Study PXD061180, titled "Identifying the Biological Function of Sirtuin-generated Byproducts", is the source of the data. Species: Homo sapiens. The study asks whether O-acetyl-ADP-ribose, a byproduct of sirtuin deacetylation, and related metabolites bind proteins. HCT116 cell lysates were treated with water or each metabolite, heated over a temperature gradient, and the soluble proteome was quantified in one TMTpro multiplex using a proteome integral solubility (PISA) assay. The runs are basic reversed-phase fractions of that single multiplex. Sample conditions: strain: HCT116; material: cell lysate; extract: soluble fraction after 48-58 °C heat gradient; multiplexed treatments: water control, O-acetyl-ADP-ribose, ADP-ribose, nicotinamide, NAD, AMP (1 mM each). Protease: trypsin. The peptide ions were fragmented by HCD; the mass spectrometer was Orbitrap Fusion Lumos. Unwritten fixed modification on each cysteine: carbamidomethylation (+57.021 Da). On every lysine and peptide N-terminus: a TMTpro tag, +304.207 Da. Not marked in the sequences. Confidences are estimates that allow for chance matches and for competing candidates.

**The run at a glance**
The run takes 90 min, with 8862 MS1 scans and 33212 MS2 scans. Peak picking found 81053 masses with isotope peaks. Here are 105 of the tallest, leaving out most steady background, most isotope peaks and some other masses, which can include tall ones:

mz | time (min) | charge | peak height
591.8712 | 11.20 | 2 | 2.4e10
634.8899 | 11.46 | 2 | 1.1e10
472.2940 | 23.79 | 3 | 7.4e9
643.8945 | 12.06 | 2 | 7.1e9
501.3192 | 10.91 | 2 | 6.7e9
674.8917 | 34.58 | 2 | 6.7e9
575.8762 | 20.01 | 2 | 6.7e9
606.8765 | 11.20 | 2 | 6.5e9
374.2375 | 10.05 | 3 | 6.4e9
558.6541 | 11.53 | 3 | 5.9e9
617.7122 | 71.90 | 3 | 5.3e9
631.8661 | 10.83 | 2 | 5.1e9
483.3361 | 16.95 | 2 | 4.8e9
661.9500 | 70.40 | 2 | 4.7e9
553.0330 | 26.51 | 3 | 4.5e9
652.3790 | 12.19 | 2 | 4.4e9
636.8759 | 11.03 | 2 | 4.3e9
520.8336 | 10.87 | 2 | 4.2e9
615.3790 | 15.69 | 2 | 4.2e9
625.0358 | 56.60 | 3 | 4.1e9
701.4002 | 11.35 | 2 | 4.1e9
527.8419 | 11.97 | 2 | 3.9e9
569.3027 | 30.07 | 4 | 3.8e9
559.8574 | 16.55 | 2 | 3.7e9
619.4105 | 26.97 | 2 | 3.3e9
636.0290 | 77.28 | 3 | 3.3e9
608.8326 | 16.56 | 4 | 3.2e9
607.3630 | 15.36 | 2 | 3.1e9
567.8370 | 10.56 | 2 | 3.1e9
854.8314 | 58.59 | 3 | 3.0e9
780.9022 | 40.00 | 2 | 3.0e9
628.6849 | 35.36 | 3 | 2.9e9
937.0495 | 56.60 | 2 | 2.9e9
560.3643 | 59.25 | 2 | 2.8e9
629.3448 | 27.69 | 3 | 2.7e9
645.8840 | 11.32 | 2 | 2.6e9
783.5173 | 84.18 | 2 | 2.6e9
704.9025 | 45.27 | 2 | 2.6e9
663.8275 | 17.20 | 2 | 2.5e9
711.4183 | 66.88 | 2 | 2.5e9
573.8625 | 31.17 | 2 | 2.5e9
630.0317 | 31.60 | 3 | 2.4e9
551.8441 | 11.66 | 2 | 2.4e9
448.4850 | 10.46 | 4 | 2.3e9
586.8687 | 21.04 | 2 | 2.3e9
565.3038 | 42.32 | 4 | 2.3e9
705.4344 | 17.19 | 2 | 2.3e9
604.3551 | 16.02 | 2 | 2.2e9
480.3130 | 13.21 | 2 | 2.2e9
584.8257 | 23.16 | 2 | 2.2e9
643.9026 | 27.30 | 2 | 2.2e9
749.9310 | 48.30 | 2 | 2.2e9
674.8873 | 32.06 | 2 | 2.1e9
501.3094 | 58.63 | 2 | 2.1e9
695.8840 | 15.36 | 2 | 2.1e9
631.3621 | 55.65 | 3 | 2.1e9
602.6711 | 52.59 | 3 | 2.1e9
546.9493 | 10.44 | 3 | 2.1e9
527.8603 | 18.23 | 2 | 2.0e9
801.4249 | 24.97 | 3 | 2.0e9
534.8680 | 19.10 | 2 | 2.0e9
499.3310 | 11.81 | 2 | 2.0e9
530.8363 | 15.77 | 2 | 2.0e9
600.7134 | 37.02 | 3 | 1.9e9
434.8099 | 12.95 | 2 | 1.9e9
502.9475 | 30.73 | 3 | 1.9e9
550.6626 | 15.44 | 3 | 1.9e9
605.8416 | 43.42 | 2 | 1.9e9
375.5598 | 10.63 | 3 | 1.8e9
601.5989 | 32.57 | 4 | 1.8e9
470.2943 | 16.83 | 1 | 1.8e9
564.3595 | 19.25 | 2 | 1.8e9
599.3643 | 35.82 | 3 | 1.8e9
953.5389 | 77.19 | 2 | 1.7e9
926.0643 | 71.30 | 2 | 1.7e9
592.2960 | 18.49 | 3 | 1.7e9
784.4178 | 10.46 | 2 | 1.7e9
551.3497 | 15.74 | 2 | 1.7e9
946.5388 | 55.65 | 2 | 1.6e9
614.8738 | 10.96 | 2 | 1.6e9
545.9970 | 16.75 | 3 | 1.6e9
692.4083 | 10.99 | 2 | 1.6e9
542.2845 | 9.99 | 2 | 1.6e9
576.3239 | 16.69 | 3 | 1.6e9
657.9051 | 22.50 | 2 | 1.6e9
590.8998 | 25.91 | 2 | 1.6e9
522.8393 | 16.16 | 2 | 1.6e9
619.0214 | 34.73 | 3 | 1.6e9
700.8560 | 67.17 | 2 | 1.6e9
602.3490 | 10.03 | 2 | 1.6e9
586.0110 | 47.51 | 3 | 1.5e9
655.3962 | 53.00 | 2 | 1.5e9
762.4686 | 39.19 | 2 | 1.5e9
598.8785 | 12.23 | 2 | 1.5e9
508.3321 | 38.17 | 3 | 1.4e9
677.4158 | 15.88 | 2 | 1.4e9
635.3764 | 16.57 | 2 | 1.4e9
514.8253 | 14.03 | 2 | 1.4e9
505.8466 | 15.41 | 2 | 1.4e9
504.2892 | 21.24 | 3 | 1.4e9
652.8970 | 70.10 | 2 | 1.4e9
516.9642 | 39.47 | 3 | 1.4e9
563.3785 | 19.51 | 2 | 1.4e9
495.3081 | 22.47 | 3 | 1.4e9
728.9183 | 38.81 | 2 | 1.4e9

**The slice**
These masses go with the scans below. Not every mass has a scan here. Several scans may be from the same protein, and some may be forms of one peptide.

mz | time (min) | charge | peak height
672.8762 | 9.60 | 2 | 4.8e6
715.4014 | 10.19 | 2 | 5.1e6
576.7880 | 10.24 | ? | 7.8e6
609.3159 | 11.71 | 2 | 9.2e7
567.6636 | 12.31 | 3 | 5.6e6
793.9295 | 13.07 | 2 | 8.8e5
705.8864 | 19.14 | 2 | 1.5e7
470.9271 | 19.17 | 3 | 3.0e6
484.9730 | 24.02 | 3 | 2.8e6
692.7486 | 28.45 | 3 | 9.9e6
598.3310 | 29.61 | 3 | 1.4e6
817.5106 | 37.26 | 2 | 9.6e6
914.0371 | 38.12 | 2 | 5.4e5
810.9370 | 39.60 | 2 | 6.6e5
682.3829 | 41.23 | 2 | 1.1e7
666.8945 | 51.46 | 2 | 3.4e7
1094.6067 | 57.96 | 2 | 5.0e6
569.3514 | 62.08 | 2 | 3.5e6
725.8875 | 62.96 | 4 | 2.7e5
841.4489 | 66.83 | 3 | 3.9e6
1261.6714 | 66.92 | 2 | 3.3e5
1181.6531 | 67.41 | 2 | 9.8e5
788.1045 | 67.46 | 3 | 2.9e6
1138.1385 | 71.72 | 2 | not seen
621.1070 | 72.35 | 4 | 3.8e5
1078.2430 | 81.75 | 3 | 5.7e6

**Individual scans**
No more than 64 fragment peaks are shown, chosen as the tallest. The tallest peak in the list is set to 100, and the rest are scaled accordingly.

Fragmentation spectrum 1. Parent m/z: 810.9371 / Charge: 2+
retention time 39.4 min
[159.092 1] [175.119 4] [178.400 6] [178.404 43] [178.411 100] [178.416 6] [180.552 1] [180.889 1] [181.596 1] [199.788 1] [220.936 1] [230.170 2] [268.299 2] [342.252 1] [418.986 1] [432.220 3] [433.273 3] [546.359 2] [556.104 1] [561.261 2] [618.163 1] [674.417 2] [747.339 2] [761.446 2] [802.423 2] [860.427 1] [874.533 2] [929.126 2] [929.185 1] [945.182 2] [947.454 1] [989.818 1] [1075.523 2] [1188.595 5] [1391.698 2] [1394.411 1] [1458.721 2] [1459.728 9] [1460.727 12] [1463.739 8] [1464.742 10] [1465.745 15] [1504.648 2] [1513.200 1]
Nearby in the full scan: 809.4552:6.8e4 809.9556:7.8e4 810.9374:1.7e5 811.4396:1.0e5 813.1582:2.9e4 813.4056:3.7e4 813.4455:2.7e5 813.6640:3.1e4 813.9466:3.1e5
Leading candidate: QLQSIWEQER
Assignment confidence: 0.90
Lower-ranked matches: none in contention
From: Phosphatidylinositol 4-kinase beta (PI4KB, Q9UBF8)
Ion assignments: 1188.595 y9; 175.119 y1; 433.273 b1; 432.220 y3; 1075.523 y8; 747.339 y5; 761.446 b4; 802.423 precursor-NH3^2; 874.533 b5; 674.417 b3; 561.261 y4; 546.359 b2; 947.454 y7; 159.092 imm W; 860.427 y6

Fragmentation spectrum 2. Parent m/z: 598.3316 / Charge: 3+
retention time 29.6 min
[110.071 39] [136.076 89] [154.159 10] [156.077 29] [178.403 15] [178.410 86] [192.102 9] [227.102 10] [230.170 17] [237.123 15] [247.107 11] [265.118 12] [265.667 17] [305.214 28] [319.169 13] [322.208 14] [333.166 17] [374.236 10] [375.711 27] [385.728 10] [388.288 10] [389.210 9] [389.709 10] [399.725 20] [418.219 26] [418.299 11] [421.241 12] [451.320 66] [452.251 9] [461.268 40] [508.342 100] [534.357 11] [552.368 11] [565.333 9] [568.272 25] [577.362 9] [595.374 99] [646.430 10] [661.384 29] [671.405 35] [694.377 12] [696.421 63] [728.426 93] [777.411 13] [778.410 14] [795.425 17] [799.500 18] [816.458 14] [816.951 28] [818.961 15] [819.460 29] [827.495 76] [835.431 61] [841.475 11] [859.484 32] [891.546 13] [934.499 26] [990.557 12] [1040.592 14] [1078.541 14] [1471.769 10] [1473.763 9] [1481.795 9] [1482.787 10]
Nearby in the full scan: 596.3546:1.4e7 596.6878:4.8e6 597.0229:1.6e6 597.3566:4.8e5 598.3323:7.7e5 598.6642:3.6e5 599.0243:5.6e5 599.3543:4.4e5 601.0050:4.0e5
Leading candidate: CSP[+15.9949]IGVYTSGK
Assignment confidence: 0.25
Lower-ranked matches: none in contention
From: DNA replication licensing factor MCM5 (MCM5, P33992), if the peptide is right
Ion assignments: 508.342 y2; 595.374 y3; 136.076 imm Y; 451.320 y1; 696.421 y4; 835.431 b5; 859.484 y5; 305.214 intact tag; 934.499 b6; 778.410 b4; 421.241 y5-H2O^2; 841.475 y5-H2O; 577.362 y3-H2O

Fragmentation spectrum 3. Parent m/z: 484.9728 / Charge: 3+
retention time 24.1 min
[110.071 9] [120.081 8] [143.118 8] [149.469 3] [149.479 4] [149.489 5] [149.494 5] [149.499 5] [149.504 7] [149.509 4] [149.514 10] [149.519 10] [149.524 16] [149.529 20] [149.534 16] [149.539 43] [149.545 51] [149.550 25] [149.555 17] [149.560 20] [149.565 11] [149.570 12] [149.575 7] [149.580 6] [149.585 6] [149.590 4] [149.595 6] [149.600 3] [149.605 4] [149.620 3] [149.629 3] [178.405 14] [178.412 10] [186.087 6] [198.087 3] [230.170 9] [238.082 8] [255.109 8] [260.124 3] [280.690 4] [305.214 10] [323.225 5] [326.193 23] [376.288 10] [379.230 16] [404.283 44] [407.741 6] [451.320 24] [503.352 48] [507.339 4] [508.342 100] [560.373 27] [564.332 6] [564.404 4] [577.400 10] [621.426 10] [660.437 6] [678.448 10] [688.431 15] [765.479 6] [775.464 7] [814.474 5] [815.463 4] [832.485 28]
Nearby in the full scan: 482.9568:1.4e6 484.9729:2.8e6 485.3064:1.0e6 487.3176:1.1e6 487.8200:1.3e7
Leading candidate: VVGQSGLGK
Assignment confidence: 0.99
Lower-ranked matches: none in contention
From: Septin-9 (SEPTIN9, Q9UHD8) (or a close relative)
Ion assignments: 508.342 y2; 503.352 b2; 404.283 b1; 832.485 b6; 560.373 b3; 451.320 y1; 688.431 b4; 305.214 intact tag; 621.426 y3; 376.288 a1; 678.448 y4; 775.464 b5; 660.437 y4-H2O; 765.479 y5; 814.474 b6-H2O; 815.463 b6-NH3

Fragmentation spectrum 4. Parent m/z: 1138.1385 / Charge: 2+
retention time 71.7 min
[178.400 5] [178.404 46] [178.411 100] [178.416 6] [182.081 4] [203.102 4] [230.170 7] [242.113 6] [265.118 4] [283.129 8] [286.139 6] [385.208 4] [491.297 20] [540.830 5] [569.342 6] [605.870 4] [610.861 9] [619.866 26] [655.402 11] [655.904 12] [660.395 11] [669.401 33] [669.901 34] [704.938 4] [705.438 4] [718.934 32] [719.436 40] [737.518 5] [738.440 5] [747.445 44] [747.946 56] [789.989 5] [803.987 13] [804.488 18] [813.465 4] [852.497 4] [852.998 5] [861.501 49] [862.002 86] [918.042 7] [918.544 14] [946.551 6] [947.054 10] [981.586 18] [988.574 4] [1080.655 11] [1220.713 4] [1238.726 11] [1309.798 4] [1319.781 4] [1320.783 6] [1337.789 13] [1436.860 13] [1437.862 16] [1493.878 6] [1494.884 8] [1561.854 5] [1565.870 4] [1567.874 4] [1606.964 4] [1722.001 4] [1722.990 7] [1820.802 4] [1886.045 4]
Leading candidate: KEDVGTVVGIDLGTTY
Assignment confidence: 0.99
Lower-ranked matches: none in contention
From: Endoplasmic reticulum chaperone BiP (HSPA5, P11021)
Ion assignments: 862.002 b11^2 iso1; 747.946 b9^2 iso1; 861.501 b11^2; 747.445 b9^2; 719.436 b8^2 iso1; 718.934 b8^2; 981.586 b3; 804.488 b10^2 iso1; 1437.862 b8 iso1; 918.544 b12^2 iso1; 1337.789 b7; 1436.860 b8; 803.987 b10^2; 1080.655 b4; 1238.726 b6; 947.054 b13^2 iso1; 1494.884 b9 iso1; 283.129 y2; 918.042 b12^2; 1722.990 b11 iso1; 286.139 GID internal; 1493.878 b9; 946.551 b13^2; 1320.783 b7-H2O iso1; 737.518 b1; 852.998 b11-H2O^2 iso1; 738.440 b9-H2O^2; 385.208 VGID internal; 1220.713 b6-H2O; 1606.964 b10; 852.497 b11-H2O^2; 1319.781 b7-H2O; 1309.798 a7; 265.118 y2-H2O; 1722.001 b11; 182.081 y1

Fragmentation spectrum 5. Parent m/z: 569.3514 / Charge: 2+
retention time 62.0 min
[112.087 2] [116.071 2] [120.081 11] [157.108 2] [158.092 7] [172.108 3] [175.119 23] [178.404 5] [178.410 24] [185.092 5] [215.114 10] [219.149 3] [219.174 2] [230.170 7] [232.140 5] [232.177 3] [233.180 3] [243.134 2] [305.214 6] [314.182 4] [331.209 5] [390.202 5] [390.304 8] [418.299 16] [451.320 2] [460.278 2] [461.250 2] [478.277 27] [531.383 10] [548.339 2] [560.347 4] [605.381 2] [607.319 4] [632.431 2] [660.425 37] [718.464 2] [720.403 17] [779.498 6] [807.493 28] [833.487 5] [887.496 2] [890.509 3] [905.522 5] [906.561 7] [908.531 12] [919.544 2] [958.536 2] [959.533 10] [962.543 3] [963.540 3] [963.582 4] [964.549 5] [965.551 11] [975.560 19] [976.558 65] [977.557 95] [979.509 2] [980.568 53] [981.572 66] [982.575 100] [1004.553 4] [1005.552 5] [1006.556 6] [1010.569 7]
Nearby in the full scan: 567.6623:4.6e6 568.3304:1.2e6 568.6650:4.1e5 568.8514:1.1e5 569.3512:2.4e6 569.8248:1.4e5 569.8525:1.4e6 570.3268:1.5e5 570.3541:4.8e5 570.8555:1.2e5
Leading candidate: ILEFVGR
Assignment confidence: 0.99
Lower-ranked matches: none in contention
From: Sulfotransferase 1A1 (SULT1A1, P50225) (or a close relative)
Ion assignments: 660.425 b3; 807.493 b4; 478.277 y4; 175.119 y1; 720.403 y6; 418.299 b1; 120.081 imm F; 215.114 y2-NH3; 531.383 b2; 390.304 a1; 906.561 b5; 158.092 y1-NH3; 779.498 a4; 305.214 intact tag; 331.209 y3; 390.202 LEF internal; 232.140 y2; 607.319 y5; 560.347 precursor-H2O^2; 314.182 y3-NH3; 963.582 b6; 461.250 y4-NH3; 632.431 a3; 157.108 y1-H2O; 112.087 imm R-NH3

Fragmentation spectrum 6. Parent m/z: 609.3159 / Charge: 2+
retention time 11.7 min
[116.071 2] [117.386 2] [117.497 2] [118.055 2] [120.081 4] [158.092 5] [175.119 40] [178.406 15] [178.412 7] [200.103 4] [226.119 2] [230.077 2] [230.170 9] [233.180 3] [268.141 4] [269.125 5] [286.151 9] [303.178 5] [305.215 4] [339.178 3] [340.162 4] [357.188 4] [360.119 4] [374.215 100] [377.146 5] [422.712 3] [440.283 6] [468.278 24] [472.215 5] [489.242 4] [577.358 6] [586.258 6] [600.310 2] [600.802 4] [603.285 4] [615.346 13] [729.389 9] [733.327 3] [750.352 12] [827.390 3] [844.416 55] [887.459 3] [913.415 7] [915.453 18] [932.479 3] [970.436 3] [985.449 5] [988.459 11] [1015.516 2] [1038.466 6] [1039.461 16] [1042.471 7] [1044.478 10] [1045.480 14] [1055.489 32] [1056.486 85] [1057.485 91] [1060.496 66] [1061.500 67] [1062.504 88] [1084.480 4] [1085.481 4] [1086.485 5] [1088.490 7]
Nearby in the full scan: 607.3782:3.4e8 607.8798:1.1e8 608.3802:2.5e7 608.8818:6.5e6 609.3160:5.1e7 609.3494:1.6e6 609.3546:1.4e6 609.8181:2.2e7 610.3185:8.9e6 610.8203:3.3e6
Leading candidate: YFNDAQR
Assignment confidence: 0.99
Lower-ranked matches: none in contention
From: Endoplasmic reticulum chaperone BiP (HSPA5, P11021)
Ion assignments: 374.215 y3; 844.416 b4; 175.119 y1; 468.278 b1; 915.453 b5; 615.346 b2; 750.352 y6; 286.151 y2-NH3; 729.389 b3; 586.258 y5-NH3; 440.283 a1; 158.092 y1-NH3; 303.178 y2; 472.215 y4-NH3; 377.146 FND internal; 357.188 y3-NH3; 305.215 intact tag; 120.081 imm F; 489.242 y4; 600.802 precursor-NH3^2; 603.285 y5; 827.390 b4-NH3; 733.327 y6-NH3; 887.459 a5; 600.310 precursor-H2O^2

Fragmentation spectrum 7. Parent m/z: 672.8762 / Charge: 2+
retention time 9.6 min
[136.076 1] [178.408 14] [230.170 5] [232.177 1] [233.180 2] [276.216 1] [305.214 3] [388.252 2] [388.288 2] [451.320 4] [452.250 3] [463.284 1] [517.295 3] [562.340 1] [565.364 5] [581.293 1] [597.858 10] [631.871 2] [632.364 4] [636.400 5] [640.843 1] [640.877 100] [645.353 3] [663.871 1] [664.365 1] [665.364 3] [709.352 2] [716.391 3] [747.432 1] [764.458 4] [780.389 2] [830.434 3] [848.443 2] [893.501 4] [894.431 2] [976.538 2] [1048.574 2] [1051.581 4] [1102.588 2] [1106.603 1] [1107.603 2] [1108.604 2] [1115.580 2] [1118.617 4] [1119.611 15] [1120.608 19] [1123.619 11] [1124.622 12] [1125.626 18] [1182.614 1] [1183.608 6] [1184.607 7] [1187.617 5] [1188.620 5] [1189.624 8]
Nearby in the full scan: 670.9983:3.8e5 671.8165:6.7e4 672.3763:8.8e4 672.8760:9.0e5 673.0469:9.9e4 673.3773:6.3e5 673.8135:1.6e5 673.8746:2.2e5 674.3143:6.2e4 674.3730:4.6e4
Leading candidate: M[+15.9949]EQAGGK
Assignment confidence: 0.30
Lower-ranked matches: M[+15.9949]EAQGGK [0.20]
Ion assignments under the best match: 640.877 precursor-CH4SO^2; 565.364 y3; 636.400 y4; 893.501 y6; 451.320 y1; 764.458 y5; 305.214 intact tag; 645.353 b3-CH4SO; 716.391 b4-CH4SO; 830.434 b6-CH4SO; 452.250 b1; 517.295 b2-CH4SO; 709.352 b3; 894.431 b6; 780.389 b4; 664.365 precursor-NH3^2; 581.293 b2; 663.871 precursor-H2O^2; 747.432 y5-NH3

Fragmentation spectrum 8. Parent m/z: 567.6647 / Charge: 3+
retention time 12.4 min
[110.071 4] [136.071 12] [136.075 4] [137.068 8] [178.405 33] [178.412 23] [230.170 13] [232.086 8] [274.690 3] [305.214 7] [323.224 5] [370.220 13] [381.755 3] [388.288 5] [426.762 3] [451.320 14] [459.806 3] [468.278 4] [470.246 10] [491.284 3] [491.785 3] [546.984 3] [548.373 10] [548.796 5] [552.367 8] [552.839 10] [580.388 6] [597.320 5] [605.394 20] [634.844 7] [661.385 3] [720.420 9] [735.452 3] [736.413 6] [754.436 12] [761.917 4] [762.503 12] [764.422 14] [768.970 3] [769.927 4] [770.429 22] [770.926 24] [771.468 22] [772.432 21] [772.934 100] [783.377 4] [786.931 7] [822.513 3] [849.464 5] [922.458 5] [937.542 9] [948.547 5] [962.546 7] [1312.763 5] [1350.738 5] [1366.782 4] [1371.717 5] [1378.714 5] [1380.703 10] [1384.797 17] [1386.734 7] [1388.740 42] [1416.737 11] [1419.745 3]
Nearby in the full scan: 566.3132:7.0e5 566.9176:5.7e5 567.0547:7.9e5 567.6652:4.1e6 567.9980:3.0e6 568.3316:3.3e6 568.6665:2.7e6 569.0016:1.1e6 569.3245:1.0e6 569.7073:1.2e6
Leading candidate: YEGERPLTK
Assignment confidence: 0.80
Lower-ranked matches: none in contention
From: Endoplasmic reticulum chaperone BiP (HSPA5, P11021), if the peptide is right
Ion assignments: 451.320 y1; 762.503 y4; 470.246 b5^2; 552.839 y7^2; 552.367 y2; 305.214 intact tag; 597.320 b2; 922.458 b5-NH3; 136.075 imm Y; 468.278 b1; 783.377 b4; 381.755 y4^2; 459.806 y5^2

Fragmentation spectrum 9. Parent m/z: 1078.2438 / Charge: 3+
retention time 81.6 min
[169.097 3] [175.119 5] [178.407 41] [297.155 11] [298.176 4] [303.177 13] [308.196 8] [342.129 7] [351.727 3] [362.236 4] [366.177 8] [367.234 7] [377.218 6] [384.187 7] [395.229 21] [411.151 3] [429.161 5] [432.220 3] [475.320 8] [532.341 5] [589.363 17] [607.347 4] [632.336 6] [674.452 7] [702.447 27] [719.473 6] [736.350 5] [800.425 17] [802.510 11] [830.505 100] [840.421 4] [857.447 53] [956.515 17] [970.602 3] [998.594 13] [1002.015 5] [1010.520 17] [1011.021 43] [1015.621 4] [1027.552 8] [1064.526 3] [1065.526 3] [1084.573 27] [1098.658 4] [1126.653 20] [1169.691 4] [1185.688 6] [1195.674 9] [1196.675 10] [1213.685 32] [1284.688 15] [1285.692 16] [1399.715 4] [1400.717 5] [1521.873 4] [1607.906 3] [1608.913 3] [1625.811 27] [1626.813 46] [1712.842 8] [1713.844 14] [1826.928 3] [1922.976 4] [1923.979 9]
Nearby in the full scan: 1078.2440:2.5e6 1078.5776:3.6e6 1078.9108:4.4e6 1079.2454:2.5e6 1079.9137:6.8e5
Leading candidate: GLGGLQPAQSPPLSPEDSLGAVGPASLEQR
Assignment confidence: 0.99
Lower-ranked matches: none in contention
From: Reduced folate transporter (SLC19A1, P41440)
Ion assignments: 830.505 b6; 857.447 y8; 1626.813 y16 iso1; 1213.685 b10; 1084.573 y11; 702.447 b5; 1625.811 y16; 395.229 SPPL internal; 1126.653 b9; 1010.520 y20^2; 800.425 y7; 956.515 y9; 589.363 b4; 1285.692 y13 iso1; 1284.688 y13; 1713.844 y17 iso1; 303.177 y2; 998.594 b8; 802.510 a6; 297.155 QPA internal; 1196.675 b10-H2O iso1; 1923.979 y19 iso1; 1195.674 b10-H2O; 475.320 b2; 308.196 PPL internal; 1712.842 y17; 1027.552 y10; 342.129 PED internal; 384.187 PAQS internal; 674.452 a5; 1185.688 a10; 632.336 y5; 1002.015 y20-NH3^2; 429.161 SPED internal; 1400.717 y14 iso1; 532.341 b3; 175.119 y1; 1399.715 y14; 840.421 y8-NH3; 1098.658 a9; 1922.976 y19; 362.236 b1; 298.176 PLS internal; 1608.913 b14 iso1; 432.220 y3; 169.097 PA internal; 1607.906 b14; 970.602 a8

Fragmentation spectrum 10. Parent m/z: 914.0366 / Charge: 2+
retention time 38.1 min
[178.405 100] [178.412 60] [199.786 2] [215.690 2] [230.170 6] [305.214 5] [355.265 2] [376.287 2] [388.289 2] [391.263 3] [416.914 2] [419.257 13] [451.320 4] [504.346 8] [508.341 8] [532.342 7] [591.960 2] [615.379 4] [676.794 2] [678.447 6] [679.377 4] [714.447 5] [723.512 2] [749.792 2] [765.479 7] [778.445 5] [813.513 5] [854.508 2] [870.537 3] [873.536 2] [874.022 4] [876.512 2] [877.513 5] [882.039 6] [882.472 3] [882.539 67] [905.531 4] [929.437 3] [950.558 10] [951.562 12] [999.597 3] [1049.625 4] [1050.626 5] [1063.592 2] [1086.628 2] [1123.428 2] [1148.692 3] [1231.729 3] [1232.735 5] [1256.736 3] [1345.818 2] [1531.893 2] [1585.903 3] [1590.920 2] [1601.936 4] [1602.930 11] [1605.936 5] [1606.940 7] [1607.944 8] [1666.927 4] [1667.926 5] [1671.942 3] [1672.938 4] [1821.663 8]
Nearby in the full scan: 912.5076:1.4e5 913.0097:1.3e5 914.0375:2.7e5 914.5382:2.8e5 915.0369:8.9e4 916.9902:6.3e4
Against scan 3, this peptide measures about 374.16 Da heavier. Shared peaks include that scan's y1, y2, y4 and y5. Shifted by that mass: scan 3's b1 to 778.445 (b4 here), b2 to 877.513 (b5 here).
Leading candidate: NIM[+15.9949]VVGQSGLGK
Assignment confidence: 0.99
Lower-ranked matches: none in contention
From: Septin-9 (SEPTIN9, Q9UHD8) (or a close relative)
Ion assignments: 419.257 b1; 951.562 y7 iso1; 950.558 y7; 504.346 a2; 508.341 y2; 765.479 y5; 532.342 b2; 882.039 precursor-CH4SO^2; 678.447 y4; 714.447 b4-CH4SO; 778.445 b4; 877.513 b5; 1050.626 y8 iso1; 305.214 intact tag; 813.513 b5-CH4SO; 1232.735 y10-CH4SO iso1; 1049.625 y8; 905.531 precursor-NH3^2; 451.320 y1; 679.377 b3; 615.379 b3-CH4SO; 1231.729 y10-CH4SO; 870.537 b6-CH4SO; 1148.692 y9; 391.263 a1; 876.512 y6-NH3

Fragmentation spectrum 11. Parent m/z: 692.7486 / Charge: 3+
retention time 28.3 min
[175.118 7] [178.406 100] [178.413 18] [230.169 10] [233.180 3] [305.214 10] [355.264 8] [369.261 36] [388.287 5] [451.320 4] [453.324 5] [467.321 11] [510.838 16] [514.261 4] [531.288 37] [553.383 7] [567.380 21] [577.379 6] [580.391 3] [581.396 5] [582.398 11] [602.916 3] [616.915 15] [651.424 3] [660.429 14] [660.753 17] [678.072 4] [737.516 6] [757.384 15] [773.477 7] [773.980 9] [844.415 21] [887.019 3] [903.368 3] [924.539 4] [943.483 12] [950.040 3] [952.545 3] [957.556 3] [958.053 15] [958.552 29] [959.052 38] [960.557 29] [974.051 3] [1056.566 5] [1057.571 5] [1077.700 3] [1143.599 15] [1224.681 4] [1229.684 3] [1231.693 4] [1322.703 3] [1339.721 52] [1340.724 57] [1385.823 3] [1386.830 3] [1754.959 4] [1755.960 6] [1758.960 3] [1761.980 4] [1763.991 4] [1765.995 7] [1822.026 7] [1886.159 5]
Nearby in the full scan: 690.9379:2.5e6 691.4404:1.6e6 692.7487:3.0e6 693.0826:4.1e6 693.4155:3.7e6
Leading candidate: KPVSIVSPEPGTTR
Assignment confidence: 0.99
Lower-ranked matches: none in contention
From: 5-taurinomethyluridine-[tRNA] synthase subunit GTPB3, mitochondrial (GTPBP3, Q969Y2)
Ion assignments: 1340.724 y13 iso1; 1339.721 y13; 531.288 y5; 369.261 b1^2; 844.415 y8; 567.380 b5^2; 510.838 b4^2; 1143.599 y11; 616.915 b6^2; 757.384 y7; 660.429 b7^2; 943.483 y9; 467.321 b3^2; 305.214 intact tag; 773.980 b9^2 iso1; 175.118 y1; 773.477 b9^2; 737.516 b1; 1057.571 y10 iso1; 1056.566 y10; 514.261 y5-NH3; 651.424 b7-H2O^2; 1322.703 y13-NH3

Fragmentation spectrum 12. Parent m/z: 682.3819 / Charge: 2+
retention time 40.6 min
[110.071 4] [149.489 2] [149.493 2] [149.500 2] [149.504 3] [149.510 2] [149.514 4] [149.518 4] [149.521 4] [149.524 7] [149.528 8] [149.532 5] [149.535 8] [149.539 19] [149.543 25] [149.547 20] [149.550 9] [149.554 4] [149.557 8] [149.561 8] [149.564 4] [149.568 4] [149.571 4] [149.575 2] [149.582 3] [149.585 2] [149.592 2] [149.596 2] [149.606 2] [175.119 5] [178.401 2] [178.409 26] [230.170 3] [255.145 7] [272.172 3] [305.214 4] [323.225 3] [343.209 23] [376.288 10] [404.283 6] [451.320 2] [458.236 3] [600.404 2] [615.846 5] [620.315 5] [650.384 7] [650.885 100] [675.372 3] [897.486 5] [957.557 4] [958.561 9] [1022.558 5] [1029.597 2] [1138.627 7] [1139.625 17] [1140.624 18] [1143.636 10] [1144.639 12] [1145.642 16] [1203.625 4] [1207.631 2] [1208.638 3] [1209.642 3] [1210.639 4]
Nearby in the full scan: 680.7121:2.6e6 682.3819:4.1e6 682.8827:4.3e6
Leading candidate: VM[+15.9949]LLEDAPR
Assignment confidence: 0.90
Lower-ranked matches: none in contention
From: Bombesin receptor-activated protein C6orf89 (C6orf89, Q6UWU4)
Ion assignments: 343.209 y3; 376.288 a1; 255.145 y2-NH3; 650.384 precursor-CH4SO^2; 404.283 b1; 175.119 y1; 305.214 intact tag; 957.557 b6-CH4SO; 458.236 y4; 272.172 y2; 600.404 b3-CH4SO

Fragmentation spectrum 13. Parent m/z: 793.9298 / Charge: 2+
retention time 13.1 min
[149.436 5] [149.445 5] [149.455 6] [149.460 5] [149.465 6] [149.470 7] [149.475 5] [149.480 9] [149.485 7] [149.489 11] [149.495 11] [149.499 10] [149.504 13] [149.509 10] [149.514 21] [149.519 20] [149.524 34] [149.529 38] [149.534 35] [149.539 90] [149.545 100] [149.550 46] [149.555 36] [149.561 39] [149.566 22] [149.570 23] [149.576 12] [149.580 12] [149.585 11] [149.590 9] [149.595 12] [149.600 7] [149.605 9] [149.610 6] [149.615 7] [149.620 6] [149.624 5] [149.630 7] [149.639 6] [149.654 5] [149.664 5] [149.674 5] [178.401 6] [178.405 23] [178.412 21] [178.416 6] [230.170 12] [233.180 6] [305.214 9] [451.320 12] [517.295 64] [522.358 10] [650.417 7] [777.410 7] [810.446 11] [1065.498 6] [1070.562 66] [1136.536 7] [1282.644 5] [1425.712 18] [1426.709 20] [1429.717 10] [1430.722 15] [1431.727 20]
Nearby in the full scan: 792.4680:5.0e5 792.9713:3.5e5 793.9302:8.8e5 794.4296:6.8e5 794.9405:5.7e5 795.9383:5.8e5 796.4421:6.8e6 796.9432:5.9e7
Leading candidate: PDPYCQAK
Assignment confidence: 0.99
Lower-ranked matches: none in contention
From: Bis(monoacylglycero)phosphate synthase CLN5 (CLN5, O75503)
Ion assignments: 1070.562 y6; 517.295 b2; 451.320 y1; 810.446 y4; 522.358 y2; 305.214 intact tag; 1136.536 b7; 777.410 b4; 650.417 y3; 1065.498 b6

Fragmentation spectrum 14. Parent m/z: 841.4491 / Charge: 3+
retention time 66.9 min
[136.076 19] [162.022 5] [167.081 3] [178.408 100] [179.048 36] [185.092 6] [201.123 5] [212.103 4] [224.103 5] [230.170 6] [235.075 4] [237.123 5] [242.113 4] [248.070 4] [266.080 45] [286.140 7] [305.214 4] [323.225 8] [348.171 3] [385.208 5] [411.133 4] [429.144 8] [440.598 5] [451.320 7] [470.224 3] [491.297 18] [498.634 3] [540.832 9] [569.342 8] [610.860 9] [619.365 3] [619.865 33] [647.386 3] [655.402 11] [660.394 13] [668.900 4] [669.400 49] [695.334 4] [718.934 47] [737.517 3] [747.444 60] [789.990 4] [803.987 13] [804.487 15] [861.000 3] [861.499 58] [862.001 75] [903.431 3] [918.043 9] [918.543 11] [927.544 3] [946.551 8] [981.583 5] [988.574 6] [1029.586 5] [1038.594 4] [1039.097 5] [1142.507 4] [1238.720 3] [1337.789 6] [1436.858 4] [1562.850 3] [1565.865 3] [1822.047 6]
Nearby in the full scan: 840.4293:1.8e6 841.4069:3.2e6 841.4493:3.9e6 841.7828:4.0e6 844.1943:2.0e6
Against scan 4, the neutral mass is about 247.06 Da heavier. Recurring here: scan 4's b7, b8, b8^2, b9^2, b10^2, b11^2, b12^2 and b13^2. Moved by the same mass: that scan's y1 to 429.144 (y3 here).
Leading candidate: KEDVGTVVGIDLGTTYSC
Assignment confidence: 0.99
Lower-ranked matches: none in contention
From: Endoplasmic reticulum chaperone BiP (HSPA5, P11021)
Ion assignments: 862.001 b11^2 iso1; 747.444 b9^2; 861.499 b11^2; 669.400 b7^2; 718.934 b8^2; 266.080 y2; 179.048 y1; 619.865 b6^2; 136.076 imm Y; 491.297 b3^2; 804.487 b10^2 iso1; 660.394 b7-H2O^2; 803.987 b10^2; 918.543 b12^2 iso1; 918.043 b12^2; 610.860 b6-H2O^2; 540.832 b4^2; 946.551 b13^2; 429.144 y3; 569.342 b5^2; 286.140 GID internal; 1337.789 b7; 1039.097 b15-NH3^2; 385.208 VGID internal; 981.583 b3; 201.123 TV internal; 248.070 y2-H2O; 411.133 y3-H2O; 305.214 intact tag; 1436.858 b8; 1038.594 b15-H2O^2; 1238.720 b6; 737.517 b1

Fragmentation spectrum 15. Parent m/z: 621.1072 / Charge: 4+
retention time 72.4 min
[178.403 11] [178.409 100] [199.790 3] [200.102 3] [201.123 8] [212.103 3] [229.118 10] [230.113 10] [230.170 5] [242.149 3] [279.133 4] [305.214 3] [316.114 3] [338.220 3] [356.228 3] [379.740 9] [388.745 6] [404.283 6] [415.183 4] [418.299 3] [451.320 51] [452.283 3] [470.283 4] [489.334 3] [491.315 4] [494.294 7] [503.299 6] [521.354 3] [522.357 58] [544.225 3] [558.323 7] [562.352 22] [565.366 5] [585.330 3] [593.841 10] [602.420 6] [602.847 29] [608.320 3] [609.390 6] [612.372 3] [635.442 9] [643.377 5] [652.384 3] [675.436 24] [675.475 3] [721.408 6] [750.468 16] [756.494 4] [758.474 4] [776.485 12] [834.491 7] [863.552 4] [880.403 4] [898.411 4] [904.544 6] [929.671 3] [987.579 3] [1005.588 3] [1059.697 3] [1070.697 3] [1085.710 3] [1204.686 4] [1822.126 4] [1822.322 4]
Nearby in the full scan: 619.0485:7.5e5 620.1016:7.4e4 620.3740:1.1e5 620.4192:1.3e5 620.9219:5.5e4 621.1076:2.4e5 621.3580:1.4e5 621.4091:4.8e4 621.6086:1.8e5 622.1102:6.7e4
Leading candidate: VSALTQTQAVEGEIDLAK
Assignment confidence: 0.99
Lower-ranked matches: none in contention
From: DNA replication licensing factor MCM5 (MCM5, P33992)
Ion assignments: 522.357 y2; 451.320 y1; 675.436 b4; 562.352 b3; 750.468 y4; 776.485 b5; 635.442 y3; 904.544 b6; 404.283 b1; 1204.686 b9; 758.474 b5-H2O; 415.183 VEGE internal; 491.315 b2; 863.552 y5; 316.114 EGE internal; 1005.588 b7; 305.214 intact tag; 987.579 b7-H2O

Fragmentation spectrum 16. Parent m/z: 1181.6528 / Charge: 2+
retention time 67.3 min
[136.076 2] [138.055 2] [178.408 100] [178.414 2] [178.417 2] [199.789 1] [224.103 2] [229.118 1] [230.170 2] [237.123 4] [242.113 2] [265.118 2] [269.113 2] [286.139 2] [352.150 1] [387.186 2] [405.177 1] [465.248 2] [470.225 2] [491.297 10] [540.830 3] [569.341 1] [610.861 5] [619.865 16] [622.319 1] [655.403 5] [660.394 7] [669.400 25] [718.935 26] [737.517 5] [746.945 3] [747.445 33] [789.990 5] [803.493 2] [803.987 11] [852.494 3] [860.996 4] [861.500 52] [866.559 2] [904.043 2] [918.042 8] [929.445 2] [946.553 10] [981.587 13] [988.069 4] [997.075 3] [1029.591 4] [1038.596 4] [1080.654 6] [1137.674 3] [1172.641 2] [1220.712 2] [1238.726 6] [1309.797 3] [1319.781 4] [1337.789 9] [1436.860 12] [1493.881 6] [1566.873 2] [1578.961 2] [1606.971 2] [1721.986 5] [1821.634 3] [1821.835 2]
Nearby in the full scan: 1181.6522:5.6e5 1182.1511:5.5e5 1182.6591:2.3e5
Relative to scan 4, this peptide measures about 87.03 Da heavier. Shared peaks include scan 4's b9, b9^2, b10, b10^2, b11, b11^2, b12^2 and b13^2. Shifted by that mass: scan 4's y1 to 269.113 (y2 here).
Leading candidate: KEDVGTVVGIDLGTTYS
Assignment confidence: 0.99
Lower-ranked matches: none in contention
From: Endoplasmic reticulum chaperone BiP (HSPA5, P11021)
Ion assignments: 861.500 b11^2; 747.445 b9^2; 718.935 b8^2; 981.587 b3; 1436.860 b8; 803.987 b10^2; 946.553 b13^2; 1337.789 b7; 918.042 b12^2; 1238.726 b6; 1493.881 b9; 1080.654 b4; 1721.986 b11; 737.517 b1; 1038.596 b15-H2O^2; 1319.781 b7-H2O; 237.123 TY-CO internal; 988.069 b14-H2O^2; 1309.797 a7; 997.075 b14^2; 852.494 b11-H2O^2; 1137.674 b5; 286.139 GID internal; 265.118 TY internal; 136.076 imm Y; 1606.971 b10; 866.559 b2; 1220.712 b6-H2O; 1172.641 precursor-H2O^2; 387.186 DLGT internal; 269.113 y2; 352.150 y3-H2O; 229.118 ID internal

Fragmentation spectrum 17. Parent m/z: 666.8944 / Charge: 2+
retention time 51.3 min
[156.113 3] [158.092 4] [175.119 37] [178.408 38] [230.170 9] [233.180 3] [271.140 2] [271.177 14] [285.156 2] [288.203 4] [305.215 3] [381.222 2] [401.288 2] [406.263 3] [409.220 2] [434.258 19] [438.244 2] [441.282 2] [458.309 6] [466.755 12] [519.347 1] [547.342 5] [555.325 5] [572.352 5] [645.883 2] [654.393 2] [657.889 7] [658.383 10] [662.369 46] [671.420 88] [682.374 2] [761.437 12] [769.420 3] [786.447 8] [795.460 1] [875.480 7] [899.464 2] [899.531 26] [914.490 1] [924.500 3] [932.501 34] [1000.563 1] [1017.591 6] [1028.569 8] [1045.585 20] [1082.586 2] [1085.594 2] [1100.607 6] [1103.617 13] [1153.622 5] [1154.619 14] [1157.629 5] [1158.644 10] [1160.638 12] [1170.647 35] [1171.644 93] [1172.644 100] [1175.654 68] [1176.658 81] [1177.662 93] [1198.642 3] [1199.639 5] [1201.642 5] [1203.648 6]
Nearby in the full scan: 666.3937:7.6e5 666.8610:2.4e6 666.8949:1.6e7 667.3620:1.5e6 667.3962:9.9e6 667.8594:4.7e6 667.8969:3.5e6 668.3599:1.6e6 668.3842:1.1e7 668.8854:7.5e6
Leading candidate: EIDVNGILR
Assignment confidence: 0.99
Lower-ranked matches: none in contention
From: Endoplasmic reticulum chaperone BiP (HSPA5, P11021)
Ion assignments: 671.420 y6; 662.369 b3; 175.119 y1; 932.501 b6; 899.531 y8; 1045.585 b7; 434.258 b1; 271.177 y2-NH3; 761.437 b4; 658.383 precursor-NH3^2; 786.447 y7; 1028.569 b7-NH3; 875.480 b5; 657.889 precursor-H2O^2; 458.309 y4; 1017.591 a7; 547.342 b2; 572.352 y5; 555.325 y5-NH3; 158.092 y1-NH3; 288.203 y2; 406.263 a1; 769.420 y7-NH3; 305.215 intact tag; 654.393 y6-NH3; 441.282 y4-NH3; 401.288 y3; 271.140 VNG internal; 285.156 NGI internal; 519.347 a2; 914.490 b6-H2O

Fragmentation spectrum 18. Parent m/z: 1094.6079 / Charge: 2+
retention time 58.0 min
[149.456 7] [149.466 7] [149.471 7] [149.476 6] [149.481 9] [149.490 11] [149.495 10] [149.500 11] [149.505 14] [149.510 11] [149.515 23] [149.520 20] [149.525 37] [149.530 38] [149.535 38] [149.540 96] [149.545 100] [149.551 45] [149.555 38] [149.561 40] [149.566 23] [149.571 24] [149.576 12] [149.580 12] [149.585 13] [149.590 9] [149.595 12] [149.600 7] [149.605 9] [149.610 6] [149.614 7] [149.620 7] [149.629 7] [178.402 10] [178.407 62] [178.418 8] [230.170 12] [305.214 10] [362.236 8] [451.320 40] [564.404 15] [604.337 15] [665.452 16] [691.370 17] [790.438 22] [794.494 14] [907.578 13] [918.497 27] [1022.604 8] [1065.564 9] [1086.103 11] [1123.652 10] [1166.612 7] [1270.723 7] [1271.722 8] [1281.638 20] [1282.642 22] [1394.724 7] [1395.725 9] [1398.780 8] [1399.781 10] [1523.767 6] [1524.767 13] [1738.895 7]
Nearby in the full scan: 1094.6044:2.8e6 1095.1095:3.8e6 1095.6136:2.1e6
Leading candidate: GGGQSVQFTDIETLK
Assignment confidence: 0.99
Lower-ranked matches: none in contention
From: Kinesin-like protein KIF23 (KIF23, Q02241)
Ion assignments: 451.320 y1; 918.497 b7; 790.438 b6; 1282.642 b10 iso1; 1281.638 b10; 691.370 b5; 665.452 y3; 564.404 y2; 604.337 b4; 794.494 y4; 907.578 y5; 1086.103 precursor-NH3^2; 305.214 intact tag; 1123.652 y7; 1399.781 y9 iso1; 1065.564 b8; 1395.725 b11 iso1; 1022.604 y6; 1398.780 y9; 1271.722 y8 iso1; 362.236 b1; 1166.612 b9; 1394.724 b11; 1270.723 y8; 1523.767 b12

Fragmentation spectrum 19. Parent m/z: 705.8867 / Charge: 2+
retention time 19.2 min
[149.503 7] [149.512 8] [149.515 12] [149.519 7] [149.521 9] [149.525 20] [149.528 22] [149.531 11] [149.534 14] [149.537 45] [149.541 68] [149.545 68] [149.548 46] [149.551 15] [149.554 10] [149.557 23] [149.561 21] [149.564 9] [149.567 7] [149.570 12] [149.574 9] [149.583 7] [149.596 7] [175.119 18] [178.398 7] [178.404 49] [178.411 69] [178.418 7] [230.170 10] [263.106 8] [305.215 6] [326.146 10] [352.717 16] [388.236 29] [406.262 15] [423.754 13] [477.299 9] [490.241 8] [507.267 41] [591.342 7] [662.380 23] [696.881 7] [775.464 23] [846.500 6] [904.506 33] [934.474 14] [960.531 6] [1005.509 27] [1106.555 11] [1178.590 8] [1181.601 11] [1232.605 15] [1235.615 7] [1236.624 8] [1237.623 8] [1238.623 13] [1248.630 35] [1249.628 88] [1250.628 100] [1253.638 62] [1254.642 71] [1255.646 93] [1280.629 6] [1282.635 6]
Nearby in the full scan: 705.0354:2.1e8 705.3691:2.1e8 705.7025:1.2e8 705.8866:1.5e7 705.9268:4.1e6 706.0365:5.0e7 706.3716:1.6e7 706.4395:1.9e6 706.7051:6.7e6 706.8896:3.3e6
Leading candidate: TAGGAIEFGQR
Assignment confidence: 0.99
Lower-ranked matches: none in contention
From: WW domain-binding protein 2 (WBP2, Q969T9)
Ion assignments: 507.267 y4; 904.506 b7; 1005.509 y10; 662.380 b5; 775.464 b6; 175.119 y1; 406.262 b1; 934.474 y9; 477.299 b2; 490.241 y4-NH3; 696.881 precursor-H2O^2; 591.342 b4; 305.215 intact tag

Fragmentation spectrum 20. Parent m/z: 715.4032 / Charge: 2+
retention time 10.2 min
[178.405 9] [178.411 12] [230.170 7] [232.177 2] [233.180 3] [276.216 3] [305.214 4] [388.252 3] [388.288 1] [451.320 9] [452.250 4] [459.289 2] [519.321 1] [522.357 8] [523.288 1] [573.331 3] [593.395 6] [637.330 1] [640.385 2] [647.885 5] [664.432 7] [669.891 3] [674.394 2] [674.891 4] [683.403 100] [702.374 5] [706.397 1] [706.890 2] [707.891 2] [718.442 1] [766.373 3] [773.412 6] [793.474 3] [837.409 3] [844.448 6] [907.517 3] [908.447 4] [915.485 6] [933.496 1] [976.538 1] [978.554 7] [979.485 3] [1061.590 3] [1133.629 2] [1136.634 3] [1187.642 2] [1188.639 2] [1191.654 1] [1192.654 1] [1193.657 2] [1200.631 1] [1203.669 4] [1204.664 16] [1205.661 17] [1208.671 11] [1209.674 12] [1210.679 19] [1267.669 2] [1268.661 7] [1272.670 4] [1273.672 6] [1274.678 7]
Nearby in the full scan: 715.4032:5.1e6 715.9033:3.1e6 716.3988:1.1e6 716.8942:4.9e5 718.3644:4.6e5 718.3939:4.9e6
Leading candidate: M[+15.9949]ANEAAAK
Assignment confidence: 0.99
Lower-ranked matches: none in contention
From: Splicing factor ESS-2 homolog (ESS2, Q96DF8)
Ion assignments: 683.403 precursor-CH4SO^2; 451.320 y1; 522.357 y2; 664.432 y4; 978.554 y7; 844.448 b6-CH4SO; 915.485 b7-CH4SO; 773.412 b5-CH4SO; 593.395 y3; 702.374 b4-CH4SO; 452.250 b1; 305.214 intact tag; 908.447 b6; 907.517 y6; 979.485 b7; 766.373 b4; 793.474 y5; 837.409 b5; 573.331 b3-CH4SO; 706.890 precursor-NH3^2; 459.289 b2-CH4SO; 706.397 precursor-H2O^2; 637.330 b3; 523.288 b2

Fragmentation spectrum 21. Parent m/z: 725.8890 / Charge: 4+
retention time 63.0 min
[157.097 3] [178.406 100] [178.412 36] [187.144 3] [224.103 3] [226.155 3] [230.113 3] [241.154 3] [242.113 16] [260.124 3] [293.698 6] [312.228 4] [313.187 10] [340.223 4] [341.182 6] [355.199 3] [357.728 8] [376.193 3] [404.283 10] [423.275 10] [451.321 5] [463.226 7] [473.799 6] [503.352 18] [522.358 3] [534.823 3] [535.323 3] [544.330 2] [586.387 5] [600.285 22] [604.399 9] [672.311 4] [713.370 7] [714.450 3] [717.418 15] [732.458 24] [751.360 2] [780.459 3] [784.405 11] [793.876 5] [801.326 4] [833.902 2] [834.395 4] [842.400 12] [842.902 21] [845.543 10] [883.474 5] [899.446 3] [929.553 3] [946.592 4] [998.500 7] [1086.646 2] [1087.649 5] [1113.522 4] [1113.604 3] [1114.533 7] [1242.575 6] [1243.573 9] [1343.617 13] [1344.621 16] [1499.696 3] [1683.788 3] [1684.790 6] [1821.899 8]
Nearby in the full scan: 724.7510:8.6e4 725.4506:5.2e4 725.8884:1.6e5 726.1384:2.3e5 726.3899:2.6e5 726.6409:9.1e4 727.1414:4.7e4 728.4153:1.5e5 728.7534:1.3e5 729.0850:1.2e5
Leading candidate: VVTQLTGTLPSGVTEDDVAIHSNSR
Assignment confidence: 0.99
Lower-ranked matches: none in contention
From: BCAS3 microtubule associated cell migration factor (BCAS3, Q9H6U6)
Ion assignments: 732.458 b4; 600.285 y5; 842.902 y16^2 iso1; 503.352 b2; 1344.621 y12 iso1; 242.113 PSG internal; 1343.617 y12; 842.400 y16^2; 784.405 y7; 404.283 b1; 845.543 b5; 604.399 b3; 713.370 y6; 463.226 y4; 998.500 y9; 341.182 PSGV internal; 1242.575 y11; 883.474 y8; 793.876 y15^2; 586.387 b3-H2O; 1113.522 y10; 672.311 y12^2; 946.592 b6; 260.124 TGT internal; 355.199 LPSG internal; 1683.788 y16; 714.450 b4-H2O; 224.103 PSG-H2O internal; 1499.696 y14; 376.193 y3; 1086.646 b8-H2O

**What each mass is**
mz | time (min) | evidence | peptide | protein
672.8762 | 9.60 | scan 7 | M[+15.9949]EQAGGK (only a guess) | -
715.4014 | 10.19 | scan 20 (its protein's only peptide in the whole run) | M[+15.9949]ANEAAAK | ESS2 (rests on one peptide)
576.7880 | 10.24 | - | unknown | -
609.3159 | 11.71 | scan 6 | YFNDAQR | HSPA5
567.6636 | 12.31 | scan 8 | YEGERPLTK (uncertain) | HSPA5, if the peptide is right
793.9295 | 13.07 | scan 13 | PDPYCQAK | CLN5
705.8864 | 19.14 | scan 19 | TAGGAIEFGQR | WBP2
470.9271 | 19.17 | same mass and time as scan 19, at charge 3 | TAGGAIEFGQR | WBP2
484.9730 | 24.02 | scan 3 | VVGQSGLGK | SEPTIN9 (or a close relative)
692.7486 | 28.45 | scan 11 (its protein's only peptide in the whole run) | KPVSIVSPEPGTTR | GTPBP3 (rests on one peptide)
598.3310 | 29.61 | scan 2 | CSP[+15.9949]IGVYTSGK (only a guess) | MCM5, if the peptide is right
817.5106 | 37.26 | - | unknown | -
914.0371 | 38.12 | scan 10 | NIM[+15.9949]VVGQSGLGK | SEPTIN9 (or a close relative)
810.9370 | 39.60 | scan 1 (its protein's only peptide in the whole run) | QLQSIWEQER | PI4KB (rests on one peptide)
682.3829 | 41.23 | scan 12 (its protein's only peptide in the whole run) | VM[+15.9949]LLEDAPR | C6orf89 (rests on one peptide)
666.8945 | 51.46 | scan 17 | EIDVNGILR | HSPA5
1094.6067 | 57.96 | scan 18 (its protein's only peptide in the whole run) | GGGQSVQFTDIETLK | KIF23 (rests on one peptide)
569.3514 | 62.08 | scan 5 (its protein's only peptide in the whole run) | ILEFVGR | SULT1A1 (or a close relative) (rests on one peptide)
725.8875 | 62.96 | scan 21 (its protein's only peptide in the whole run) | VVTQLTGTLPSGVTEDDVAIHSNSR | BCAS3 (rests on one peptide)
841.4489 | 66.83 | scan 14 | KEDVGTVVGIDLGTTYSC | HSPA5
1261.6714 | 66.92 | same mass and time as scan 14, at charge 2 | KEDVGTVVGIDLGTTYSC | HSPA5
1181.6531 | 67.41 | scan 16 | KEDVGTVVGIDLGTTYS | HSPA5
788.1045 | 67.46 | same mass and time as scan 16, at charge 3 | KEDVGTVVGIDLGTTYS | HSPA5
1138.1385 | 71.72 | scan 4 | KEDVGTVVGIDLGTTY | HSPA5
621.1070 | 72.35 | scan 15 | VSALTQTQAVEGEIDLAK | MCM5
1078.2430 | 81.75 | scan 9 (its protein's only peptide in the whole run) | GLGGLQPAQSPPLSPEDSLGAVGPASLEQR | SLC19A1 (rests on one peptide)

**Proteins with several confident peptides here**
- Scans 3 and 10: 2 peptides of Septin-9 (SEPTIN9, Q9UHD8). These scans cover residues 300-311 of its 586 residues. Each could also come from a close relative.
- Scans 4, 6, 14, 16 and 17: 5 peptides of Endoplasmic reticulum chaperone BiP (HSPA5, P11021). These scans cover residues 24-41, 175-181 and 502-510 of its 654 residues. Scan 8 may belong here too.